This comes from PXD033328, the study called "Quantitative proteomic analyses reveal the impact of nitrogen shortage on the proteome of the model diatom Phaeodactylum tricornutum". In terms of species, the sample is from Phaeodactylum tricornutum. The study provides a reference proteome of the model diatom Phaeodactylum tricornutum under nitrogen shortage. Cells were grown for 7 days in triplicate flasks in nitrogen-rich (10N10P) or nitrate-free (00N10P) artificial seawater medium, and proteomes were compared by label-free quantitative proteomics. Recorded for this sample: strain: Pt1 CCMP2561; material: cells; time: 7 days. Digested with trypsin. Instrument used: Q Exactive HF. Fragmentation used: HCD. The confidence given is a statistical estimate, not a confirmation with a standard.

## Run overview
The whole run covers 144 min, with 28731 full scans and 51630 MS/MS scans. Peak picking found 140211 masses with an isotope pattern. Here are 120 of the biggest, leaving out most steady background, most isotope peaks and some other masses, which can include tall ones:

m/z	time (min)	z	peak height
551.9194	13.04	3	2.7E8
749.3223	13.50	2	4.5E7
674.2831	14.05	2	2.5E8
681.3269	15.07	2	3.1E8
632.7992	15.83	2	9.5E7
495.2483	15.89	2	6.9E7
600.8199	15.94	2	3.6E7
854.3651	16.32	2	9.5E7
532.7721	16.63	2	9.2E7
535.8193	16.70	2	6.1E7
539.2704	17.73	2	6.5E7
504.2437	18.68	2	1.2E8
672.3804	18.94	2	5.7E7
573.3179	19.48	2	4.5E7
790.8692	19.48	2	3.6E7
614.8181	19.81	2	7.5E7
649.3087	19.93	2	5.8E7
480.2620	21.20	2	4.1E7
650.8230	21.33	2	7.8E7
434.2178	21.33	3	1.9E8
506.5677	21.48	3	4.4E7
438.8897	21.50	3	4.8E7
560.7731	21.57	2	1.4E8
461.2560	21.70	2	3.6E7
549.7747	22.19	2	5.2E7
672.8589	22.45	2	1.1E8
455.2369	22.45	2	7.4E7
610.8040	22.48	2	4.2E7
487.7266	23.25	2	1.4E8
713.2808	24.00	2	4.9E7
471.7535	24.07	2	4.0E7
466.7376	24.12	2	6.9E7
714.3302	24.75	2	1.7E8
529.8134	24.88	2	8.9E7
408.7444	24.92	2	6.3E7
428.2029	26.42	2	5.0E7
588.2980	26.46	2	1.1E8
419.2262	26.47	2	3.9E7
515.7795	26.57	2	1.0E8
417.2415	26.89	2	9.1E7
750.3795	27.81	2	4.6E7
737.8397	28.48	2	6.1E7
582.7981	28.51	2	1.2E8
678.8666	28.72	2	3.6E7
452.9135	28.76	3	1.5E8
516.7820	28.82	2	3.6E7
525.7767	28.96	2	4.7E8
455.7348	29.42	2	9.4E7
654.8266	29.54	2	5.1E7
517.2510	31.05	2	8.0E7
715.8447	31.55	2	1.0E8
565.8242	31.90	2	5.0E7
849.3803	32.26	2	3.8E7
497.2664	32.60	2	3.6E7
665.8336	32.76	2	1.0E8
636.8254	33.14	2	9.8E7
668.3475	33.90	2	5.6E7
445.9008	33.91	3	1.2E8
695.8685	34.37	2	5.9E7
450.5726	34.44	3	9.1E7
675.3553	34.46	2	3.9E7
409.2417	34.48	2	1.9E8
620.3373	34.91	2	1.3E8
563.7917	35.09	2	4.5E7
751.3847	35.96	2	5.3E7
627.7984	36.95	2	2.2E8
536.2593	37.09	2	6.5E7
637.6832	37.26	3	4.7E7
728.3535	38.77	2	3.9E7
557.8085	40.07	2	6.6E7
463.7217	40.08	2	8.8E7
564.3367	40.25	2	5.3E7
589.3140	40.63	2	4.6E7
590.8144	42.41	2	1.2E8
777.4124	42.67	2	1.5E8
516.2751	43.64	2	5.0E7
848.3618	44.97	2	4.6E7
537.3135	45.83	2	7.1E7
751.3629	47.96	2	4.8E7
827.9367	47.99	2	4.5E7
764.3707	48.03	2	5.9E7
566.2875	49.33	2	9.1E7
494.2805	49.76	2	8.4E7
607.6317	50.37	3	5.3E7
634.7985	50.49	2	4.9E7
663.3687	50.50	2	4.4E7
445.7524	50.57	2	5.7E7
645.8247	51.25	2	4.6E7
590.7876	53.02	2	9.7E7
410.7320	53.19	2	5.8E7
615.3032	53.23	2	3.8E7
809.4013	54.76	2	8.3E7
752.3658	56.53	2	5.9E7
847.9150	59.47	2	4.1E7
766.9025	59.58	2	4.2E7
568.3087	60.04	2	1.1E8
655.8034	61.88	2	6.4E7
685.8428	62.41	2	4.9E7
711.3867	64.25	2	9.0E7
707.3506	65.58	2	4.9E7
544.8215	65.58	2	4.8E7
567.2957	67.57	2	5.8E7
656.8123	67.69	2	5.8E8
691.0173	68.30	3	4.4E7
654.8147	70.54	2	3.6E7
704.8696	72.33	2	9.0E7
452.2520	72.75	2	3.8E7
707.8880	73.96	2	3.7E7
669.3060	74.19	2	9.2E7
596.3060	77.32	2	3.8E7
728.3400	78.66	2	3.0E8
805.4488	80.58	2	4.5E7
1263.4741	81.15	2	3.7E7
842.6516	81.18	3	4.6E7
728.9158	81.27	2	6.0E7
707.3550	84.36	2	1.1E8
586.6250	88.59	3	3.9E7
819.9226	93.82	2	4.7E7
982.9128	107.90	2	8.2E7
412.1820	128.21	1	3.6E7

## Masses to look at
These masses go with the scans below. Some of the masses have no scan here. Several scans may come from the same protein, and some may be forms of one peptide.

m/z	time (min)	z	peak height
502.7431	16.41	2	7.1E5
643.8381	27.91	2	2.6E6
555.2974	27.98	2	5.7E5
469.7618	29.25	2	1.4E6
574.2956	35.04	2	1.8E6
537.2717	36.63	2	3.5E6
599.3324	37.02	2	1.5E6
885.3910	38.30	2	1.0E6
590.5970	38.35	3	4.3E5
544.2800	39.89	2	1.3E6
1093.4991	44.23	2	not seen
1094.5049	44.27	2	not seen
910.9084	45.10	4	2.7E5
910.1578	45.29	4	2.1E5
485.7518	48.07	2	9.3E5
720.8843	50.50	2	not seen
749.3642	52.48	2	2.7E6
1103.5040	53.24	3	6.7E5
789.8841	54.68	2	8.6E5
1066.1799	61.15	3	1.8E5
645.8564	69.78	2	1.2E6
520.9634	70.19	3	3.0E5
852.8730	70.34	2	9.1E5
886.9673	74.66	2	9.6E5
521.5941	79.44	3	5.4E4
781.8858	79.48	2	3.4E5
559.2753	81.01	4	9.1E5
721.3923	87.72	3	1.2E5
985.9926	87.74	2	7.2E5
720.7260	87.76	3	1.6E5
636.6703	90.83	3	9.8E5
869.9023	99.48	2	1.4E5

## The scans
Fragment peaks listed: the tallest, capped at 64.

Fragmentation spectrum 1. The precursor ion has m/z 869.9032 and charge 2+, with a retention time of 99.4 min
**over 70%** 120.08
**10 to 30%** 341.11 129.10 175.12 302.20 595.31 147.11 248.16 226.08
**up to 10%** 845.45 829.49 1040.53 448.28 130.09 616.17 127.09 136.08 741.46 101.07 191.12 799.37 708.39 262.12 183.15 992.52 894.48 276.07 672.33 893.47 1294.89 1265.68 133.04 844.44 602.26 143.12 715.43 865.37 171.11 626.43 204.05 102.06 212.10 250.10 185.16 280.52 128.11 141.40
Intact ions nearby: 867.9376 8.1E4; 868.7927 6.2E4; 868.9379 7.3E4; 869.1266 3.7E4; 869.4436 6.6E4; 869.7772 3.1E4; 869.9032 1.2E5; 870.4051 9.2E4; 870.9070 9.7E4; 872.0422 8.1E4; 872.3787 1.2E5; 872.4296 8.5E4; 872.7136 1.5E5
Possible peptides:
1. ENDC(cam)DLVNAIM(ox)SLTK - 0.90
Labelled peaks:
102.06  a1
129.10  y1-H2O
130.09  y1-NH3
133.04  C(cam) immonium
147.11  y1
226.08  b2-H2O
248.16  y2
341.11  b3-H2O
448.28  y4
595.31  y5
616.17  b5-H2O
708.39  y6
715.43  y7-CH4SO
893.47  y8
894.48  y8 isotope

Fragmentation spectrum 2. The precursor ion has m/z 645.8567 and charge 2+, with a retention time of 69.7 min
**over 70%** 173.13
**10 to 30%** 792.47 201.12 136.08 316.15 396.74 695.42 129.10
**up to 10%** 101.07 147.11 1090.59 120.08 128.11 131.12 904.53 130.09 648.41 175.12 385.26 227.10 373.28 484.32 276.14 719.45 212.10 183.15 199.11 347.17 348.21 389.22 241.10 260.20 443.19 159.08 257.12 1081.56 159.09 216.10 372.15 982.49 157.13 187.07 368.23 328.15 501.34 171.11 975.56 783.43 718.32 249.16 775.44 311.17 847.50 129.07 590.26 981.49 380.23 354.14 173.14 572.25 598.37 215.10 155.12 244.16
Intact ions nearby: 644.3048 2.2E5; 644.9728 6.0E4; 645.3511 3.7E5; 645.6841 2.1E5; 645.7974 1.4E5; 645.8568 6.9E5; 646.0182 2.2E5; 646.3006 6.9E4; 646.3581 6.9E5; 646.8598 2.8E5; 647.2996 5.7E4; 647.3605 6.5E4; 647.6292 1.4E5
Possible peptides:
1. TVDAGGAAFQLLK - 0.99
Labelled peaks:
101.07  Q immonium
120.08  F immonium
129.07  AG internal
129.10  y1-H2O
130.09  y1-NH3
147.11  y1
159.08  DA-CO internal
173.13  a2
187.07  DA internal
201.12  b2
215.10  VD internal
257.12  AGGA internal
260.20  y2
276.14  FQ internal
316.15  b3
347.17  AFQ internal
373.28  y3
389.22  FQL internal
484.32  y4-NH3
501.34  y4
648.41  y5
719.45  y6
847.50  y8
904.53  y9
975.56  y10
1090.59  y11

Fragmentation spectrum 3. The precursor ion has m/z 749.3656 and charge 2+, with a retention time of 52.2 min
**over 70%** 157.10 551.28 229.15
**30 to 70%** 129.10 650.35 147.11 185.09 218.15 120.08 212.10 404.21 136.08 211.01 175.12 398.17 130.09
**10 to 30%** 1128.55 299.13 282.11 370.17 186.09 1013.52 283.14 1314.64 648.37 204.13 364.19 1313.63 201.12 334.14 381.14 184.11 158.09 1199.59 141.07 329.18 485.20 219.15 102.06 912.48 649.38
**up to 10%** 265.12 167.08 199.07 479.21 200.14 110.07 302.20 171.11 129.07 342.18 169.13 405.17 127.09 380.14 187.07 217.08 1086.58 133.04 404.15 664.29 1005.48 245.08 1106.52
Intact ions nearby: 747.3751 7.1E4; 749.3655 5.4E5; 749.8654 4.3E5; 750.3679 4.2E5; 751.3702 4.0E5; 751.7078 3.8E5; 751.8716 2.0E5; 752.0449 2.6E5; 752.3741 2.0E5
Possible peptides:
1. SPNADTYVVFGEAK - 0.99
Labelled peaks:
102.06  E immonium
120.08  F immonium
129.10  y1-H2O
130.09  y1-NH3
136.08  Y immonium
147.11  y1
157.10  a2
158.09  NA-CO internal
167.08  b2-H2O
184.11  PN-CO internal
185.09  b2
186.09  NA internal
187.07  AD internal
199.07  DT-H2O internal
200.14  y2-H2O
201.12  y2-NH3
212.10  PN internal
217.08  DT internal
218.15  y2
265.12  TY internal
282.11  b3-NH3
283.14  PNA internal
299.13  b3
329.18  y3-H2O
334.14  FGE internal
342.18  a4
364.19  TYV internal
370.17  b4
398.17  PNAD internal
404.21  y4
479.21  DTYV internal
485.20  b5
551.28  y5
650.35  y6
912.48  y8
1013.52  y9
1128.55  y10
1199.59  y11
1313.63  y12
1314.64  y12 isotope

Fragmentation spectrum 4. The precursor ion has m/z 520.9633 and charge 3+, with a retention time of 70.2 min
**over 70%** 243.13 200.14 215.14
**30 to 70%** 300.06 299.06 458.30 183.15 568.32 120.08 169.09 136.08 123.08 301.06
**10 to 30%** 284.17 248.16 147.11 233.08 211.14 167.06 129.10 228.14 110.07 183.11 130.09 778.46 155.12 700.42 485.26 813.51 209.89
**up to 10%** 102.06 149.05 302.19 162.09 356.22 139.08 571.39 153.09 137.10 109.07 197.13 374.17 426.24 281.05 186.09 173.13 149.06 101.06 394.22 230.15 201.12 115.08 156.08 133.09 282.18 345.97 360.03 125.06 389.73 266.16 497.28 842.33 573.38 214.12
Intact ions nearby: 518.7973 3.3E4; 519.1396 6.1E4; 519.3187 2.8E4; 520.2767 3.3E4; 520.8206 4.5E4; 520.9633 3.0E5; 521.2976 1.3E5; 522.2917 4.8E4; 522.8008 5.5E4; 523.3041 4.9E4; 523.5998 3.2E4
Possible peptides:
1. IELEIANPIAAAAHK - 0.99
Labelled peaks:
102.06  E immonium
110.07  H immonium
129.10  y1-H2O
130.09  y1-NH3
147.11  y1
214.12  AAA internal
215.14  a2
243.13  b2
266.16  y2-H2O
282.18  PIA internal
284.17  y2
356.22  b3
389.73  y8++
426.24  y4
485.26  b4
497.28  y5
568.32  y6
778.46  y8

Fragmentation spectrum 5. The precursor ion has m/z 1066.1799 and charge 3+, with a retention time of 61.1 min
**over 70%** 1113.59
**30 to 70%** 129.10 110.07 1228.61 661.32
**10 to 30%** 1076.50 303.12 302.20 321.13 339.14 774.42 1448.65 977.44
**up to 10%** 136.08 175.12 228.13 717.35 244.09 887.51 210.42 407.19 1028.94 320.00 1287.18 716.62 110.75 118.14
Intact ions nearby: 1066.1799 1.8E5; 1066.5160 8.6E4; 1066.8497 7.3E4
Possible peptides:
1. NSHPM(ox)PSPLVEQDIDYKDPELLSTSNPR as its M+1 isotope - 0.90
Labelled peaks:
110.07  H immonium
136.08  Y immonium
175.12  y1
244.09  QD internal
321.13  b3-H2O
339.14  b3
407.19  DYK internal
661.32  y6
774.42  y7
887.51  y8
977.44  b9
1113.59  y10
1228.61  y11
1448.65  b13

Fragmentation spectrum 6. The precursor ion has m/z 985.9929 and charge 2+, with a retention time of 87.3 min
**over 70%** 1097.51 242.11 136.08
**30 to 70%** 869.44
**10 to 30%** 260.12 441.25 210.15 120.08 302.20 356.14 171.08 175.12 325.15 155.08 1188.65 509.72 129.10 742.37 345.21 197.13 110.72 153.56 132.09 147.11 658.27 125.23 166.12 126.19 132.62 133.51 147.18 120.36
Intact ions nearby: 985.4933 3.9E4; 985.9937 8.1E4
Possible peptides:
1. TSAIATQSIPEETAEFFK as its M+1 isotope - 0.90
Labelled peaks:
120.08  F immonium
129.10  y1-H2O
147.11  y1
171.08  b2-H2O
242.11  b3-H2O
260.12  b3
356.14  PEE internal
441.25  y3
742.37  y6
1097.51  y9

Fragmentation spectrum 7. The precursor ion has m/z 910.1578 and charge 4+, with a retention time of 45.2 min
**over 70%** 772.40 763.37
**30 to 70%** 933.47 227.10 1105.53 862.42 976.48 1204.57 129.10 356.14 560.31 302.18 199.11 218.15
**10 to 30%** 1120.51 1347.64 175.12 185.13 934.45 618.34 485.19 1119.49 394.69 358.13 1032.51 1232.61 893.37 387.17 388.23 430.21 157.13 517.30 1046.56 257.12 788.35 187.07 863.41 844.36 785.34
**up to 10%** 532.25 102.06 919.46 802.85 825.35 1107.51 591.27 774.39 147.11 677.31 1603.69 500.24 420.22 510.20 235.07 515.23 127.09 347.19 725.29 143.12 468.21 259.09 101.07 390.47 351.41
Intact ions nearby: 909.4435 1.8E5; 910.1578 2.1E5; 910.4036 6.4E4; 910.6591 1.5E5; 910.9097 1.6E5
Possible peptides:
1. QFQQQQAASAVTSM(ox)SQAPEPEEEGEADETGLEAK - 0.90
Labelled peaks:
101.07  a1
102.06  E immonium
129.10  y1-H2O
147.11  y1
218.15  y2
347.19  y3
356.14  EPE internal
387.17  b3-NH3
485.19  EPEE internal
515.23  b4-NH3
517.30  y5
532.25  b4
618.34  y6
788.35  b6
862.42  y8
933.47  y9
1119.49  y11
1603.69  y15

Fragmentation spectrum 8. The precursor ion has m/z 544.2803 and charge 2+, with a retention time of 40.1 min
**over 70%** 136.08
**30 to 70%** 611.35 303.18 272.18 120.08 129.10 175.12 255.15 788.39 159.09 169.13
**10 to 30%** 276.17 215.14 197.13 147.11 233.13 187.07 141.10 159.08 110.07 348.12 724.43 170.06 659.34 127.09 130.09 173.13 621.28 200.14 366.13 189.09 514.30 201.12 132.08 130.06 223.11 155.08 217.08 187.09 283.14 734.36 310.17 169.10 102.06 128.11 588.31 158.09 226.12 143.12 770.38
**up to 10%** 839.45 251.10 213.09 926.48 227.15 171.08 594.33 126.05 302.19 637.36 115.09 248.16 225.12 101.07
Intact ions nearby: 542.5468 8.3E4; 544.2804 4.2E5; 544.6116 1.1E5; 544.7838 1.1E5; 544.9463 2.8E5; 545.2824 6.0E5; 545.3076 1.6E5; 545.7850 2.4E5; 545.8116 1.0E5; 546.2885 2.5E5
Possible peptides:
1. WIEAGLDQR - 0.99
Labelled peaks:
101.07  Q immonium
102.06  E immonium
158.09  y1-NH3
159.09  W immonium
175.12  y1
272.18  a2
303.18  y2
588.31  y5
659.34  y6
770.38  y7-H2O
788.39  y7

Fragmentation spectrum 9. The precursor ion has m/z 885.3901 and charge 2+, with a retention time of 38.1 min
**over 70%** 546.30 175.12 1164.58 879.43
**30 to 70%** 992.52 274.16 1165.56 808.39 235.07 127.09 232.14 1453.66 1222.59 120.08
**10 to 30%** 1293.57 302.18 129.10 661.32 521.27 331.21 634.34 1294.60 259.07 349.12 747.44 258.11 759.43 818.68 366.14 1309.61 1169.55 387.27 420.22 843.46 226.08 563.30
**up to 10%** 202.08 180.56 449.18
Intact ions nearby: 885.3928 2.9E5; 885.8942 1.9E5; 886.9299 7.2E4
Possible peptides:
1. M(ox)SNQEGDLAFDSQVGR - 0.99
Labelled peaks:
120.08  F immonium
175.12  y1
202.08  SN internal
232.14  y2
235.07  b2
258.11  QE internal
331.21  y3
349.12  b3
546.30  y5
661.32  y6
808.39  y7
879.43  y8
992.52  y9
1164.58  y11

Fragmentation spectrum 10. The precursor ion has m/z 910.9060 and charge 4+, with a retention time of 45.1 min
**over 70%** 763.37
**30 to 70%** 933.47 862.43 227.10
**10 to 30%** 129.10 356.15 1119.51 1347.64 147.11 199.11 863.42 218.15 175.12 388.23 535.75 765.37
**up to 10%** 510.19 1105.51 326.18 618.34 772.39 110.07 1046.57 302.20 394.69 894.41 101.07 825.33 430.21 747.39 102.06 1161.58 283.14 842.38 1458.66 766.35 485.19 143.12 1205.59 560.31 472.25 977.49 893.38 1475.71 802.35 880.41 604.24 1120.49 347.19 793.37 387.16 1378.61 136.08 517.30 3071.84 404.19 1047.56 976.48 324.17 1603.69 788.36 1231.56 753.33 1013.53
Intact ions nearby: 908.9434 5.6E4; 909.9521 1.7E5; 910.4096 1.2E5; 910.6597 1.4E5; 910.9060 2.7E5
Possible peptides:
1. QFQQQQAASAVTSM(ox)SQAPEPEEEGEADETGLEAK as its M+3 isotope - 0.65
2. QFQQQQAASAVTSM(ox)SQ(deam)APEPEEEGEADETGLEAK as its M+2 isotope - 0.25
Labelled peaks for the first candidate:
101.07  a1
102.06  E immonium
129.10  y1-H2O
147.11  y1
218.15  y2
347.19  y3
356.15  EPE internal
387.16  b3-NH3
404.19  b3
485.19  EPEE internal
517.30  y5
618.34  y6
747.39  y7
788.36  b6
802.35  y15++
842.38  b7-NH3
862.43  y8
933.47  y9
1119.51  y11
1603.69  y15

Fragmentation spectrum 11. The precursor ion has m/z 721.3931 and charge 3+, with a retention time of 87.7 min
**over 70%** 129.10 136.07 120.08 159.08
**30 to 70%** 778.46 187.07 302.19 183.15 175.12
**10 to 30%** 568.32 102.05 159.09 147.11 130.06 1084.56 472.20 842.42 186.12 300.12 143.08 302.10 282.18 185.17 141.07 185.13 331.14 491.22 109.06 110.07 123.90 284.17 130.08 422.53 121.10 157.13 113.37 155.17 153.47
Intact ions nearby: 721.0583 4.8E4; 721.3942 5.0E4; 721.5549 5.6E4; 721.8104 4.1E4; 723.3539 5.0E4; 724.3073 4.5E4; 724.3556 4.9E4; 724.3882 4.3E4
Possible peptides:
1. DADIGKIELEIANPIAAAAHK as its M+2 isotope - 0.80
2. DADIGKIELEIAN(deam)PIAAAAHK as its M+1 isotope - 0.10
Labelled peaks for the first candidate:
102.05  E immonium
110.07  H immonium
129.10  y1-H2O
130.08  y1-NH3
147.11  y1
159.08  a2
187.07  b2
282.18  PIA internal
284.17  y2
302.10  b3
472.20  b5
568.32  y6
778.46  y8
842.42  b8
1084.56  b10

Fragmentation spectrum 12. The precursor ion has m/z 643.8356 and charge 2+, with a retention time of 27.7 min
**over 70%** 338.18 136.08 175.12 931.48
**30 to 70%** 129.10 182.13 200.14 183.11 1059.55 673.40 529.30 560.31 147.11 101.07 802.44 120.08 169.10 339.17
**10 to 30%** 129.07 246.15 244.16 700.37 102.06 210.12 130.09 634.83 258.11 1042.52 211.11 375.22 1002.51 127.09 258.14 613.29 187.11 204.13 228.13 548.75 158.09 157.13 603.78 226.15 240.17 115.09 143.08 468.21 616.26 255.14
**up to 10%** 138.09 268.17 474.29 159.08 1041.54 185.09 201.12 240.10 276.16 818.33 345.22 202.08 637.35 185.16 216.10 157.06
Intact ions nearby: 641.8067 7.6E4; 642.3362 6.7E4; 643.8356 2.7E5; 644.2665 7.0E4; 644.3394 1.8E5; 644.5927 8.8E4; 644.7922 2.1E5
Possible peptides:
1. QVQEELSQVAR - 0.99
Labelled peaks:
101.07  a1
102.06  E immonium
158.09  y1-NH3
175.12  y1
183.11  LS-H2O internal
200.14  a2
201.12  LS internal
210.12  b2-H2O
211.11  b2-NH3
216.10  SQ internal
228.13  b2
240.10  QE-H2O internal
246.15  y2
258.11  QE internal
338.18  b3-H2O
339.17  b3-NH3
345.22  y3
468.21  b4-NH3
560.31  y5
634.83  precursor-H2O++
673.40  y6
802.44  y7
931.48  y8
1041.54  b9
1042.52  y9-NH3
1059.55  y9

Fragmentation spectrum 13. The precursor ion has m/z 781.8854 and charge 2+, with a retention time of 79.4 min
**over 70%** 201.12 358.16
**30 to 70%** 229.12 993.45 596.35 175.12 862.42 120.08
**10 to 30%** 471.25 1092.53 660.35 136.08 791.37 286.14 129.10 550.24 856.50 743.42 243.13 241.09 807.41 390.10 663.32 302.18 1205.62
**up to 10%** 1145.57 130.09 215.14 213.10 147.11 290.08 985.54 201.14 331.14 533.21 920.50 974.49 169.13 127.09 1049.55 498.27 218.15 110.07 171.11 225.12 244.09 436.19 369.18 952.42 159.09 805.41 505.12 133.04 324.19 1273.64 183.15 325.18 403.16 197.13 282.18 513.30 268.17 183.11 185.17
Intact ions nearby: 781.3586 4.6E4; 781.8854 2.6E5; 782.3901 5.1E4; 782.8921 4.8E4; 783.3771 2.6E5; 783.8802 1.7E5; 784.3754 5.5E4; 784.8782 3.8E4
Possible peptides:
1. DIELVMAQINC(cam)TR - 0.99
Labelled peaks:
133.04  C(cam) immonium
175.12  y1
201.12  a2
215.14  IE-CO internal
225.12  IE-H2O internal
229.12  b2
243.13  IE internal
331.14  MAQ internal
358.16  b3
436.19  y3
471.25  b4
533.21  y4-NH3
550.24  y4
663.32  y5
791.37  y6
862.42  y7
993.45  y8
1092.53  y9
1205.62  y10

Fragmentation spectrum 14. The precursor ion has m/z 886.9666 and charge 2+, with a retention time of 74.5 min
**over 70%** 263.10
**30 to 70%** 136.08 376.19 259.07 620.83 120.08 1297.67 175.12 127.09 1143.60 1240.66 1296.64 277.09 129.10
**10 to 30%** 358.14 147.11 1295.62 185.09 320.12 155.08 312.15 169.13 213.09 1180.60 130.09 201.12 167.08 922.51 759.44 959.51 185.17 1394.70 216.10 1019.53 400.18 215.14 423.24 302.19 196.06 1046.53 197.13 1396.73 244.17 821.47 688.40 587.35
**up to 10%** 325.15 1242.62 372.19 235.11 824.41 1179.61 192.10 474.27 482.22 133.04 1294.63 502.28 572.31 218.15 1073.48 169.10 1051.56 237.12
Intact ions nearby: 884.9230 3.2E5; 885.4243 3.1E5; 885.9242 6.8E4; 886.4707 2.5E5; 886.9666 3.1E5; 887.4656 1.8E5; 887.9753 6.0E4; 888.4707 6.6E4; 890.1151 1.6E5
Possible peptides:
1. FDLVGPPSAEATLNAAAK as its M+1 isotope - 0.99
Labelled peaks:
120.08  F immonium
127.09  GP-CO internal
129.10  y1-H2O
130.09  y1-NH3
147.11  y1
155.08  GP internal
167.08  PS-H2O internal
185.09  PS internal
197.13  TL-H2O internal
201.12  y2-NH3
215.14  TL internal
218.15  y2
235.11  a2
263.10  b2
376.19  b3
474.27  y5
572.31  y12++
587.35  y6
620.83  y13++
688.40  y7
759.44  y8
959.51  y10
1046.53  y11
1143.60  y12
1240.66  y13
1297.67  y14
1394.70  b14-H2O
1396.73  y15

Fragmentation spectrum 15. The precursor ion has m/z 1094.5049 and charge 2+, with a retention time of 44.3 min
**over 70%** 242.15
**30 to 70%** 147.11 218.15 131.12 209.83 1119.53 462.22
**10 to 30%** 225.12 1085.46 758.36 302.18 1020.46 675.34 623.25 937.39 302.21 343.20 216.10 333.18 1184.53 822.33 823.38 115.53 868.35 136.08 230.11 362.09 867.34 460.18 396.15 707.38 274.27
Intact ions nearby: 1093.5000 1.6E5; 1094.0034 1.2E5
Possible peptides:
1. IQTNSESGSVVFDM(ox)NVEDAK as its M+2 isotope - 0.85
Labelled peaks:
147.11  y1
216.10  TN internal
218.15  y2
225.12  b2-NH3
230.11  QT internal
242.15  b2
333.18  y3
343.20  b3
462.22  y4
675.34  y6
937.39  y8
1119.53  y10-CH4SO

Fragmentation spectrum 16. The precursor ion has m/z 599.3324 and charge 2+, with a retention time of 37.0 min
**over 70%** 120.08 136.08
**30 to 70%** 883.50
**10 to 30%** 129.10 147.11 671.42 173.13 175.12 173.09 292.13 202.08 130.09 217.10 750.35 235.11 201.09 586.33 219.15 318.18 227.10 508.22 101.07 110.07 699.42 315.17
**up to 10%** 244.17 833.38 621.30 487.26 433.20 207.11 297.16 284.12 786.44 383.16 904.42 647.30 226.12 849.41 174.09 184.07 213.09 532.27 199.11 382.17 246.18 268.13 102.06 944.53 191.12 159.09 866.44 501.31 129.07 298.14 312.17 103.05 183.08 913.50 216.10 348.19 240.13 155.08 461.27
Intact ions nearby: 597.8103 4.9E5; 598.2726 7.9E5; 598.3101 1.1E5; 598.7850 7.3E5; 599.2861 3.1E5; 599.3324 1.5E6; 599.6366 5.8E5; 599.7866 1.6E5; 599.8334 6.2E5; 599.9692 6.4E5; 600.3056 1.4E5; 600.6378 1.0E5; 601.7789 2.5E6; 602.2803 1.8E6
Possible peptides:
1. QGVDVIVGTPGR - 0.90
Labelled peaks:
101.07  a1
175.12  y1
268.13  b3-NH3
312.17  y3-NH3
382.17  b4-H2O
383.16  b4-NH3
487.26  y5
586.33  y6
699.42  y7
913.50  y9
Further peaks fit a co-eluting peptide: NSLPDAVVVQR/2 at m/z 599.33, with b2 202.08, b3 315.17, y4 501.31, y6 671.42, y7 786.44, y8 883.50

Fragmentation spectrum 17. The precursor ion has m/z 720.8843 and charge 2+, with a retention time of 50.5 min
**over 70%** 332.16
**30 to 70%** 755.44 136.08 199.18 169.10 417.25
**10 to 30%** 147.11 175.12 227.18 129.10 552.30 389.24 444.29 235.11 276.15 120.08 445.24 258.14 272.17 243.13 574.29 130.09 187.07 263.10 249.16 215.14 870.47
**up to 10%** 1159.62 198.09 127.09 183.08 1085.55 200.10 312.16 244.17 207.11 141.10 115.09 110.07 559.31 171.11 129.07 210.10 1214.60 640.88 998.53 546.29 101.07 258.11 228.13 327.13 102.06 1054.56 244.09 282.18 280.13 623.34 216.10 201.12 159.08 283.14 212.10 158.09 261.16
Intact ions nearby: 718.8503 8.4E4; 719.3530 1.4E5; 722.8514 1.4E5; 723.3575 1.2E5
Possible peptides:
1. LLESQDPVDVVAR - 0.90
Labelled peaks:
101.07  Q immonium
102.06  E immonium
158.09  y1-NH3
175.12  y1
199.18  a2
227.18  b2
312.16  DPV internal
444.29  y4
559.31  y5
755.44  y7
870.47  y8
998.53  y9
1085.55  y10
1214.60  y11

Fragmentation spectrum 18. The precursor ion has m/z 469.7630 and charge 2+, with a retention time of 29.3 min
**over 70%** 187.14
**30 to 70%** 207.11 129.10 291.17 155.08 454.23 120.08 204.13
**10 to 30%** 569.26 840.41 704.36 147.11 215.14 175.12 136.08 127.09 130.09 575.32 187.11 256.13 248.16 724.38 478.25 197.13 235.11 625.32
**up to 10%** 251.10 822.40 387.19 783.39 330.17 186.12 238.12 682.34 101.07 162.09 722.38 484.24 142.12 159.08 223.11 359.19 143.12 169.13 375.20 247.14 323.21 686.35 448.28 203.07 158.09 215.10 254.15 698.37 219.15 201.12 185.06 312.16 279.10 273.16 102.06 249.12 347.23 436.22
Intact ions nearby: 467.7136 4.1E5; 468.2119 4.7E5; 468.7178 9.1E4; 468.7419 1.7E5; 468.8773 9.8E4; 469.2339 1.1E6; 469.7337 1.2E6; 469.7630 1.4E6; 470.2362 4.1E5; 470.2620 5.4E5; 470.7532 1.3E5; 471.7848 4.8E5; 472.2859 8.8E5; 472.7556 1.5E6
Possible peptides:
1. TIVFTETK - 0.99
Labelled peaks:
102.06  E immonium
120.08  F immonium
129.10  y1-H2O
130.09  y1-NH3
147.11  y1
187.14  a2
197.13  b2-H2O
215.14  b2
248.16  y2
359.19  y3-H2O
478.25  y4
625.32  y5
724.38  y6

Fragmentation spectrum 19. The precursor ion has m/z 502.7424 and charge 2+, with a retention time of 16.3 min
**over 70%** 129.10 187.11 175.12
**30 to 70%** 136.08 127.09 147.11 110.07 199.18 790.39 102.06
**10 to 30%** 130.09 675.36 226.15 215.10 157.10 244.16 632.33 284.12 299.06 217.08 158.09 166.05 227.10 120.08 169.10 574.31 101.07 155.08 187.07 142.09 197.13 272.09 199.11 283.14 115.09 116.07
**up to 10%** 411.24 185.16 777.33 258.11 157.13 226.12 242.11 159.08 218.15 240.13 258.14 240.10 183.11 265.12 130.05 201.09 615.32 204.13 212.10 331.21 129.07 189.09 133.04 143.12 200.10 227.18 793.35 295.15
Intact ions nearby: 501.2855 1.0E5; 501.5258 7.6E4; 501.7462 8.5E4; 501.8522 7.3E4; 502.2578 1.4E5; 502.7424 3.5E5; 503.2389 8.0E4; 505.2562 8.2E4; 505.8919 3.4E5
Possible peptides:
1. DVDTYVHR - 0.98
Labelled peaks:
110.07  H immonium
136.08  Y immonium
158.09  y1-NH3
175.12  y1
187.11  a2
215.10  b2
295.15  y2-NH3
411.24  y3
574.31  y4
675.36  y5
790.39  y6

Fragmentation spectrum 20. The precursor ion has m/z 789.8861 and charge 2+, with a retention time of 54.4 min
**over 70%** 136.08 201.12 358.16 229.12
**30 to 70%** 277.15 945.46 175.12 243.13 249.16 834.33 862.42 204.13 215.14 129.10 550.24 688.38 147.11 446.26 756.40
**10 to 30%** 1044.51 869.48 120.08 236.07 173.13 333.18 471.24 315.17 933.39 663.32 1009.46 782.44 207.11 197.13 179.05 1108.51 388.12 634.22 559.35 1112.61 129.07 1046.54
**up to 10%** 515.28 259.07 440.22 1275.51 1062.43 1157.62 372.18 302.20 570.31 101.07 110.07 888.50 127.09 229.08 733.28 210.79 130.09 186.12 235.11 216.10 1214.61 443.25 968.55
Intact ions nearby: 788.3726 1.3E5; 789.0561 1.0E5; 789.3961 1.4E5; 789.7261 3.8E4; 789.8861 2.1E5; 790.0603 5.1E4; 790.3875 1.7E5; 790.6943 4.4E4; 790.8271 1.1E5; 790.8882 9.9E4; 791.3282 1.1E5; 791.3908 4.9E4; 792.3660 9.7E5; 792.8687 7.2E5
Relative to scan 13, the neutral mass is about 16.00 Da heavier. The peaks in common include scan 13's b2, b3, b4, y1, y4, y5 and y7. Moved by the same mass: that scan's y8 to 1009.46, y9 to 1108.51.
Possible peptides:
1. DIELVM(ox)AQINC(cam)TR - 0.99
Labelled peaks:
101.07  Q immonium
175.12  y1
201.12  a2
229.12  b2
358.16  b3
471.24  b4
550.24  y4
570.31  b5
663.32  y5
862.42  y7
945.46  y8-CH4SO
1009.46  y8
1108.51  y9

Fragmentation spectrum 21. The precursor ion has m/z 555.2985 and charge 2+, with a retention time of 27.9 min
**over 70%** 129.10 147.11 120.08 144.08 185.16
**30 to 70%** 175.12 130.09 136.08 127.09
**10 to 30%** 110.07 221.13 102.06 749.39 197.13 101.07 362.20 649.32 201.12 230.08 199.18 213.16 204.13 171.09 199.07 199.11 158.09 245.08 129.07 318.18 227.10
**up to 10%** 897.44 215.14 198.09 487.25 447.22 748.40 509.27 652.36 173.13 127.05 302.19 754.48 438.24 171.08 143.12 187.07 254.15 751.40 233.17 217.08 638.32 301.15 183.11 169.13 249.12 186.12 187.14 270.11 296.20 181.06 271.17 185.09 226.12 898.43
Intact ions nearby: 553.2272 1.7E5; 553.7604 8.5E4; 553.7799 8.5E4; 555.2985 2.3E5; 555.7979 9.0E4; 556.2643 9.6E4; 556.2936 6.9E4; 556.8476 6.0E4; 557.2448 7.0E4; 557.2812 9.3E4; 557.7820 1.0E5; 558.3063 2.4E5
Possible peptides:
1. LVTFTTENGK - 0.90
Labelled peaks:
102.06  E immonium
120.08  F immonium
129.10  y1-H2O
130.09  y1-NH3
147.11  y1
185.16  a2
186.12  y2-H2O
204.13  y2
213.16  b2
296.20  b3-H2O
301.15  y3-NH3
318.18  y3
447.22  y4
649.32  y6

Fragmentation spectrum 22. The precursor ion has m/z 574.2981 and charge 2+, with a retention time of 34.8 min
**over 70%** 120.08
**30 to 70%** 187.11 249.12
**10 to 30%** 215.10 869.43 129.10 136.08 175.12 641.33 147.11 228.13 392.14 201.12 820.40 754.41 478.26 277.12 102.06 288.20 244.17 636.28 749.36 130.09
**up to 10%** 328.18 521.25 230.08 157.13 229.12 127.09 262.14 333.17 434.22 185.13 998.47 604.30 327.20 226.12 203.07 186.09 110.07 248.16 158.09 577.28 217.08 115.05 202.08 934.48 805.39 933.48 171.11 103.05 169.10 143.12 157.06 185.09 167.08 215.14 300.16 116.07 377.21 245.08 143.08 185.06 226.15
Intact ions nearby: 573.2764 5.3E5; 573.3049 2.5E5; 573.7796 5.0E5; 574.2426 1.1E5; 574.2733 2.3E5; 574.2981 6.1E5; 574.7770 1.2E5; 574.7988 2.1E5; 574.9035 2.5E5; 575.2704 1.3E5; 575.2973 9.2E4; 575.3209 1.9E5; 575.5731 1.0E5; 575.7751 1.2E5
Possible peptides:
1. DVLAIDSTADK - 0.99
Labelled peaks:
129.10  y1-H2O
130.09  y1-NH3
147.11  y1
187.11  a2
215.10  b2
262.14  y2
300.16  AID internal
328.18  b3
333.17  y3
434.22  y4
521.25  y5
636.28  y6
749.36  y7
820.40  y8
933.48  y9
934.48  y9 isotope

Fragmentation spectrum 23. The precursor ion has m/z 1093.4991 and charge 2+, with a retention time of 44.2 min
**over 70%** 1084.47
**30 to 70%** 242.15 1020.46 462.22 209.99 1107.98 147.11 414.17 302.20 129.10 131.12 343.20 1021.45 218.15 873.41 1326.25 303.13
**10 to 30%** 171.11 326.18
Possible peptides:
1. IQTNSESGSVVFDM(ox)NVEDAK - 0.90
Labelled peaks:
129.10  y1-H2O
147.11  y1
218.15  y2
242.15  b2
303.13  TNS internal
343.20  b3
462.22  y4
1084.47  y9

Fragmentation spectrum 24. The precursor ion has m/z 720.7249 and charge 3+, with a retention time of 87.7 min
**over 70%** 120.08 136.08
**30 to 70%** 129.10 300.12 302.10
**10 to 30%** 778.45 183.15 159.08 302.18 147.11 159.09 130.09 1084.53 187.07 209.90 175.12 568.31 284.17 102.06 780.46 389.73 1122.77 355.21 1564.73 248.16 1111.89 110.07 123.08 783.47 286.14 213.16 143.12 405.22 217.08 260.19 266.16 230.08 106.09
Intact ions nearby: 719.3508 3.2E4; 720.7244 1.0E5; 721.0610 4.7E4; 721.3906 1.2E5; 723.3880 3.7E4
Relative to scan 4, the neutral mass is about 599.28 Da heavier. Shared peaks include that scan's y1, y2, y6, y8 and y8++. Shifted by that mass: that scan's b4 to 1084.53 (b10 here).
Possible peptides:
1. DADIGKIELEIANPIAAAAHK - 0.90
Labelled peaks:
102.06  E immonium
110.07  H immonium
129.10  y1-H2O
130.09  y1-NH3
147.11  y1
159.08  a2
187.07  b2
266.16  y2-H2O
284.17  y2
286.14  DIG internal
302.10  b3
355.21  y3
389.73  y8++
568.31  y6
778.45  y8
1084.53  b10

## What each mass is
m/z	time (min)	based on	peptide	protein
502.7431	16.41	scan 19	DVDTYVHR	RNA helicase (B7G0R3)
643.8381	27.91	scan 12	QVQEELSQVAR	RNA helicase (B7G0R3)
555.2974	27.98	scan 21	LVTFTTENGK	RNA helicase (B7G0R3)
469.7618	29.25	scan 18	TIVFTETK	RNA helicase (B7G0R3)
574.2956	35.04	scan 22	DVLAIDSTADK	RNA helicase (B7G0R3)
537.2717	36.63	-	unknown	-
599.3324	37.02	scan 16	QGVDVIVGTPGR	RNA helicase (B7G0R3)
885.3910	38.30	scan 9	M(ox)SNQEGDLAFDSQVGR	RNA helicase (B7G0R3)
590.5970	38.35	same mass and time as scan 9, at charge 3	M(ox)SNQEGDLAFDSQVGR	RNA helicase (B7G0R3)
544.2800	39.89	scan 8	WIEAGLDQR	RNA helicase (B7G0R3)
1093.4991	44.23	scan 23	IQTNSESGSVVFDM(ox)NVEDAK	RNA helicase (B7G0R3)
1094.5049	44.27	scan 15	IQTNSESGSVVFDM(ox)NVEDAK as its M+2 isotope	RNA helicase (B7G0R3)
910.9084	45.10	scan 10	QFQQQQAASAVTSM(ox)SQAPEPEEEGEADETGLEAK as its M+3 isotope (uncertain)	NAC-A/B domain-containing protein (A0A8J9TLS6)
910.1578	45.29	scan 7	QFQQQQAASAVTSM(ox)SQAPEPEEEGEADETGLEAK	NAC-A/B domain-containing protein (A0A8J9TLS6)
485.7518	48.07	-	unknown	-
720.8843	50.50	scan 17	LLESQDPVDVVAR	RNA helicase (B7G0R3)
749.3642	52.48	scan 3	SPNADTYVVFGEAK	NAC-A/B domain-containing protein (A0A8J9TLS6)
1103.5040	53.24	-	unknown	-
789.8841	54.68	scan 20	DIELVM(ox)AQINC(cam)TR	NAC-A/B domain-containing protein (A0A8J9TLS6)
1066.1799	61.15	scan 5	NSHPM(ox)PSPLVEQDIDYKDPELLSTSNPR as its M+1 isotope	RNA helicase (B7G0R3)
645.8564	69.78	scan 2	TVDAGGAAFQLLK	RNA helicase (B7G0R3)
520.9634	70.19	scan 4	IELEIANPIAAAAHK	RNA helicase (B7G0R3)
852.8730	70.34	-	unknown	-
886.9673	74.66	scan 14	FDLVGPPSAEATLNAAAK as its M+1 isotope	RNA helicase (B7G0R3)
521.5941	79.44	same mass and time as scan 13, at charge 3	DIELVMAQINC(cam)TR	NAC-A/B domain-containing protein (A0A8J9TLS6)
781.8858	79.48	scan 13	DIELVMAQINC(cam)TR	NAC-A/B domain-containing protein (A0A8J9TLS6)
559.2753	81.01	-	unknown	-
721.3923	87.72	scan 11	DADIGKIELEIANPIAAAAHK as its M+2 isotope (uncertain)	RNA helicase (B7G0R3)
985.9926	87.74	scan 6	TSAIATQSIPEETAEFFK as its M+1 isotope	RNA helicase (B7G0R3)
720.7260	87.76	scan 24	DADIGKIELEIANPIAAAAHK	RNA helicase (B7G0R3)
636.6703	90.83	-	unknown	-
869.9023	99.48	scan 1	ENDC(cam)DLVNAIM(ox)SLTK	NAC-A/B domain-containing protein (A0A8J9TLS6)

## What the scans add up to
- Scans 1, 3, 7, 10, 13 and 20: 4 peptides of NAC-A/B domain-containing protein (PTTT1_LOCUS22603, A0A8J9TLS6). These scans cover residues 92-105, 120-166 and 175-189 of its 189 residues.
- Scans 2, 4, 5, 6, 8, 9, 11, 12, 14, 15, 16, 17, 18, 19, 21, 22, 23 and 24: 16 peptides of RNA helicase (PHATRDRAFT_27821, B7G0R3). These scans cover residues 111-147, 199-208, 235-245, 269-280, 353-363, 401-421, 438-445, 515-522, 560-595, 601-613, 665-700 and 708-720 of its 822 residues.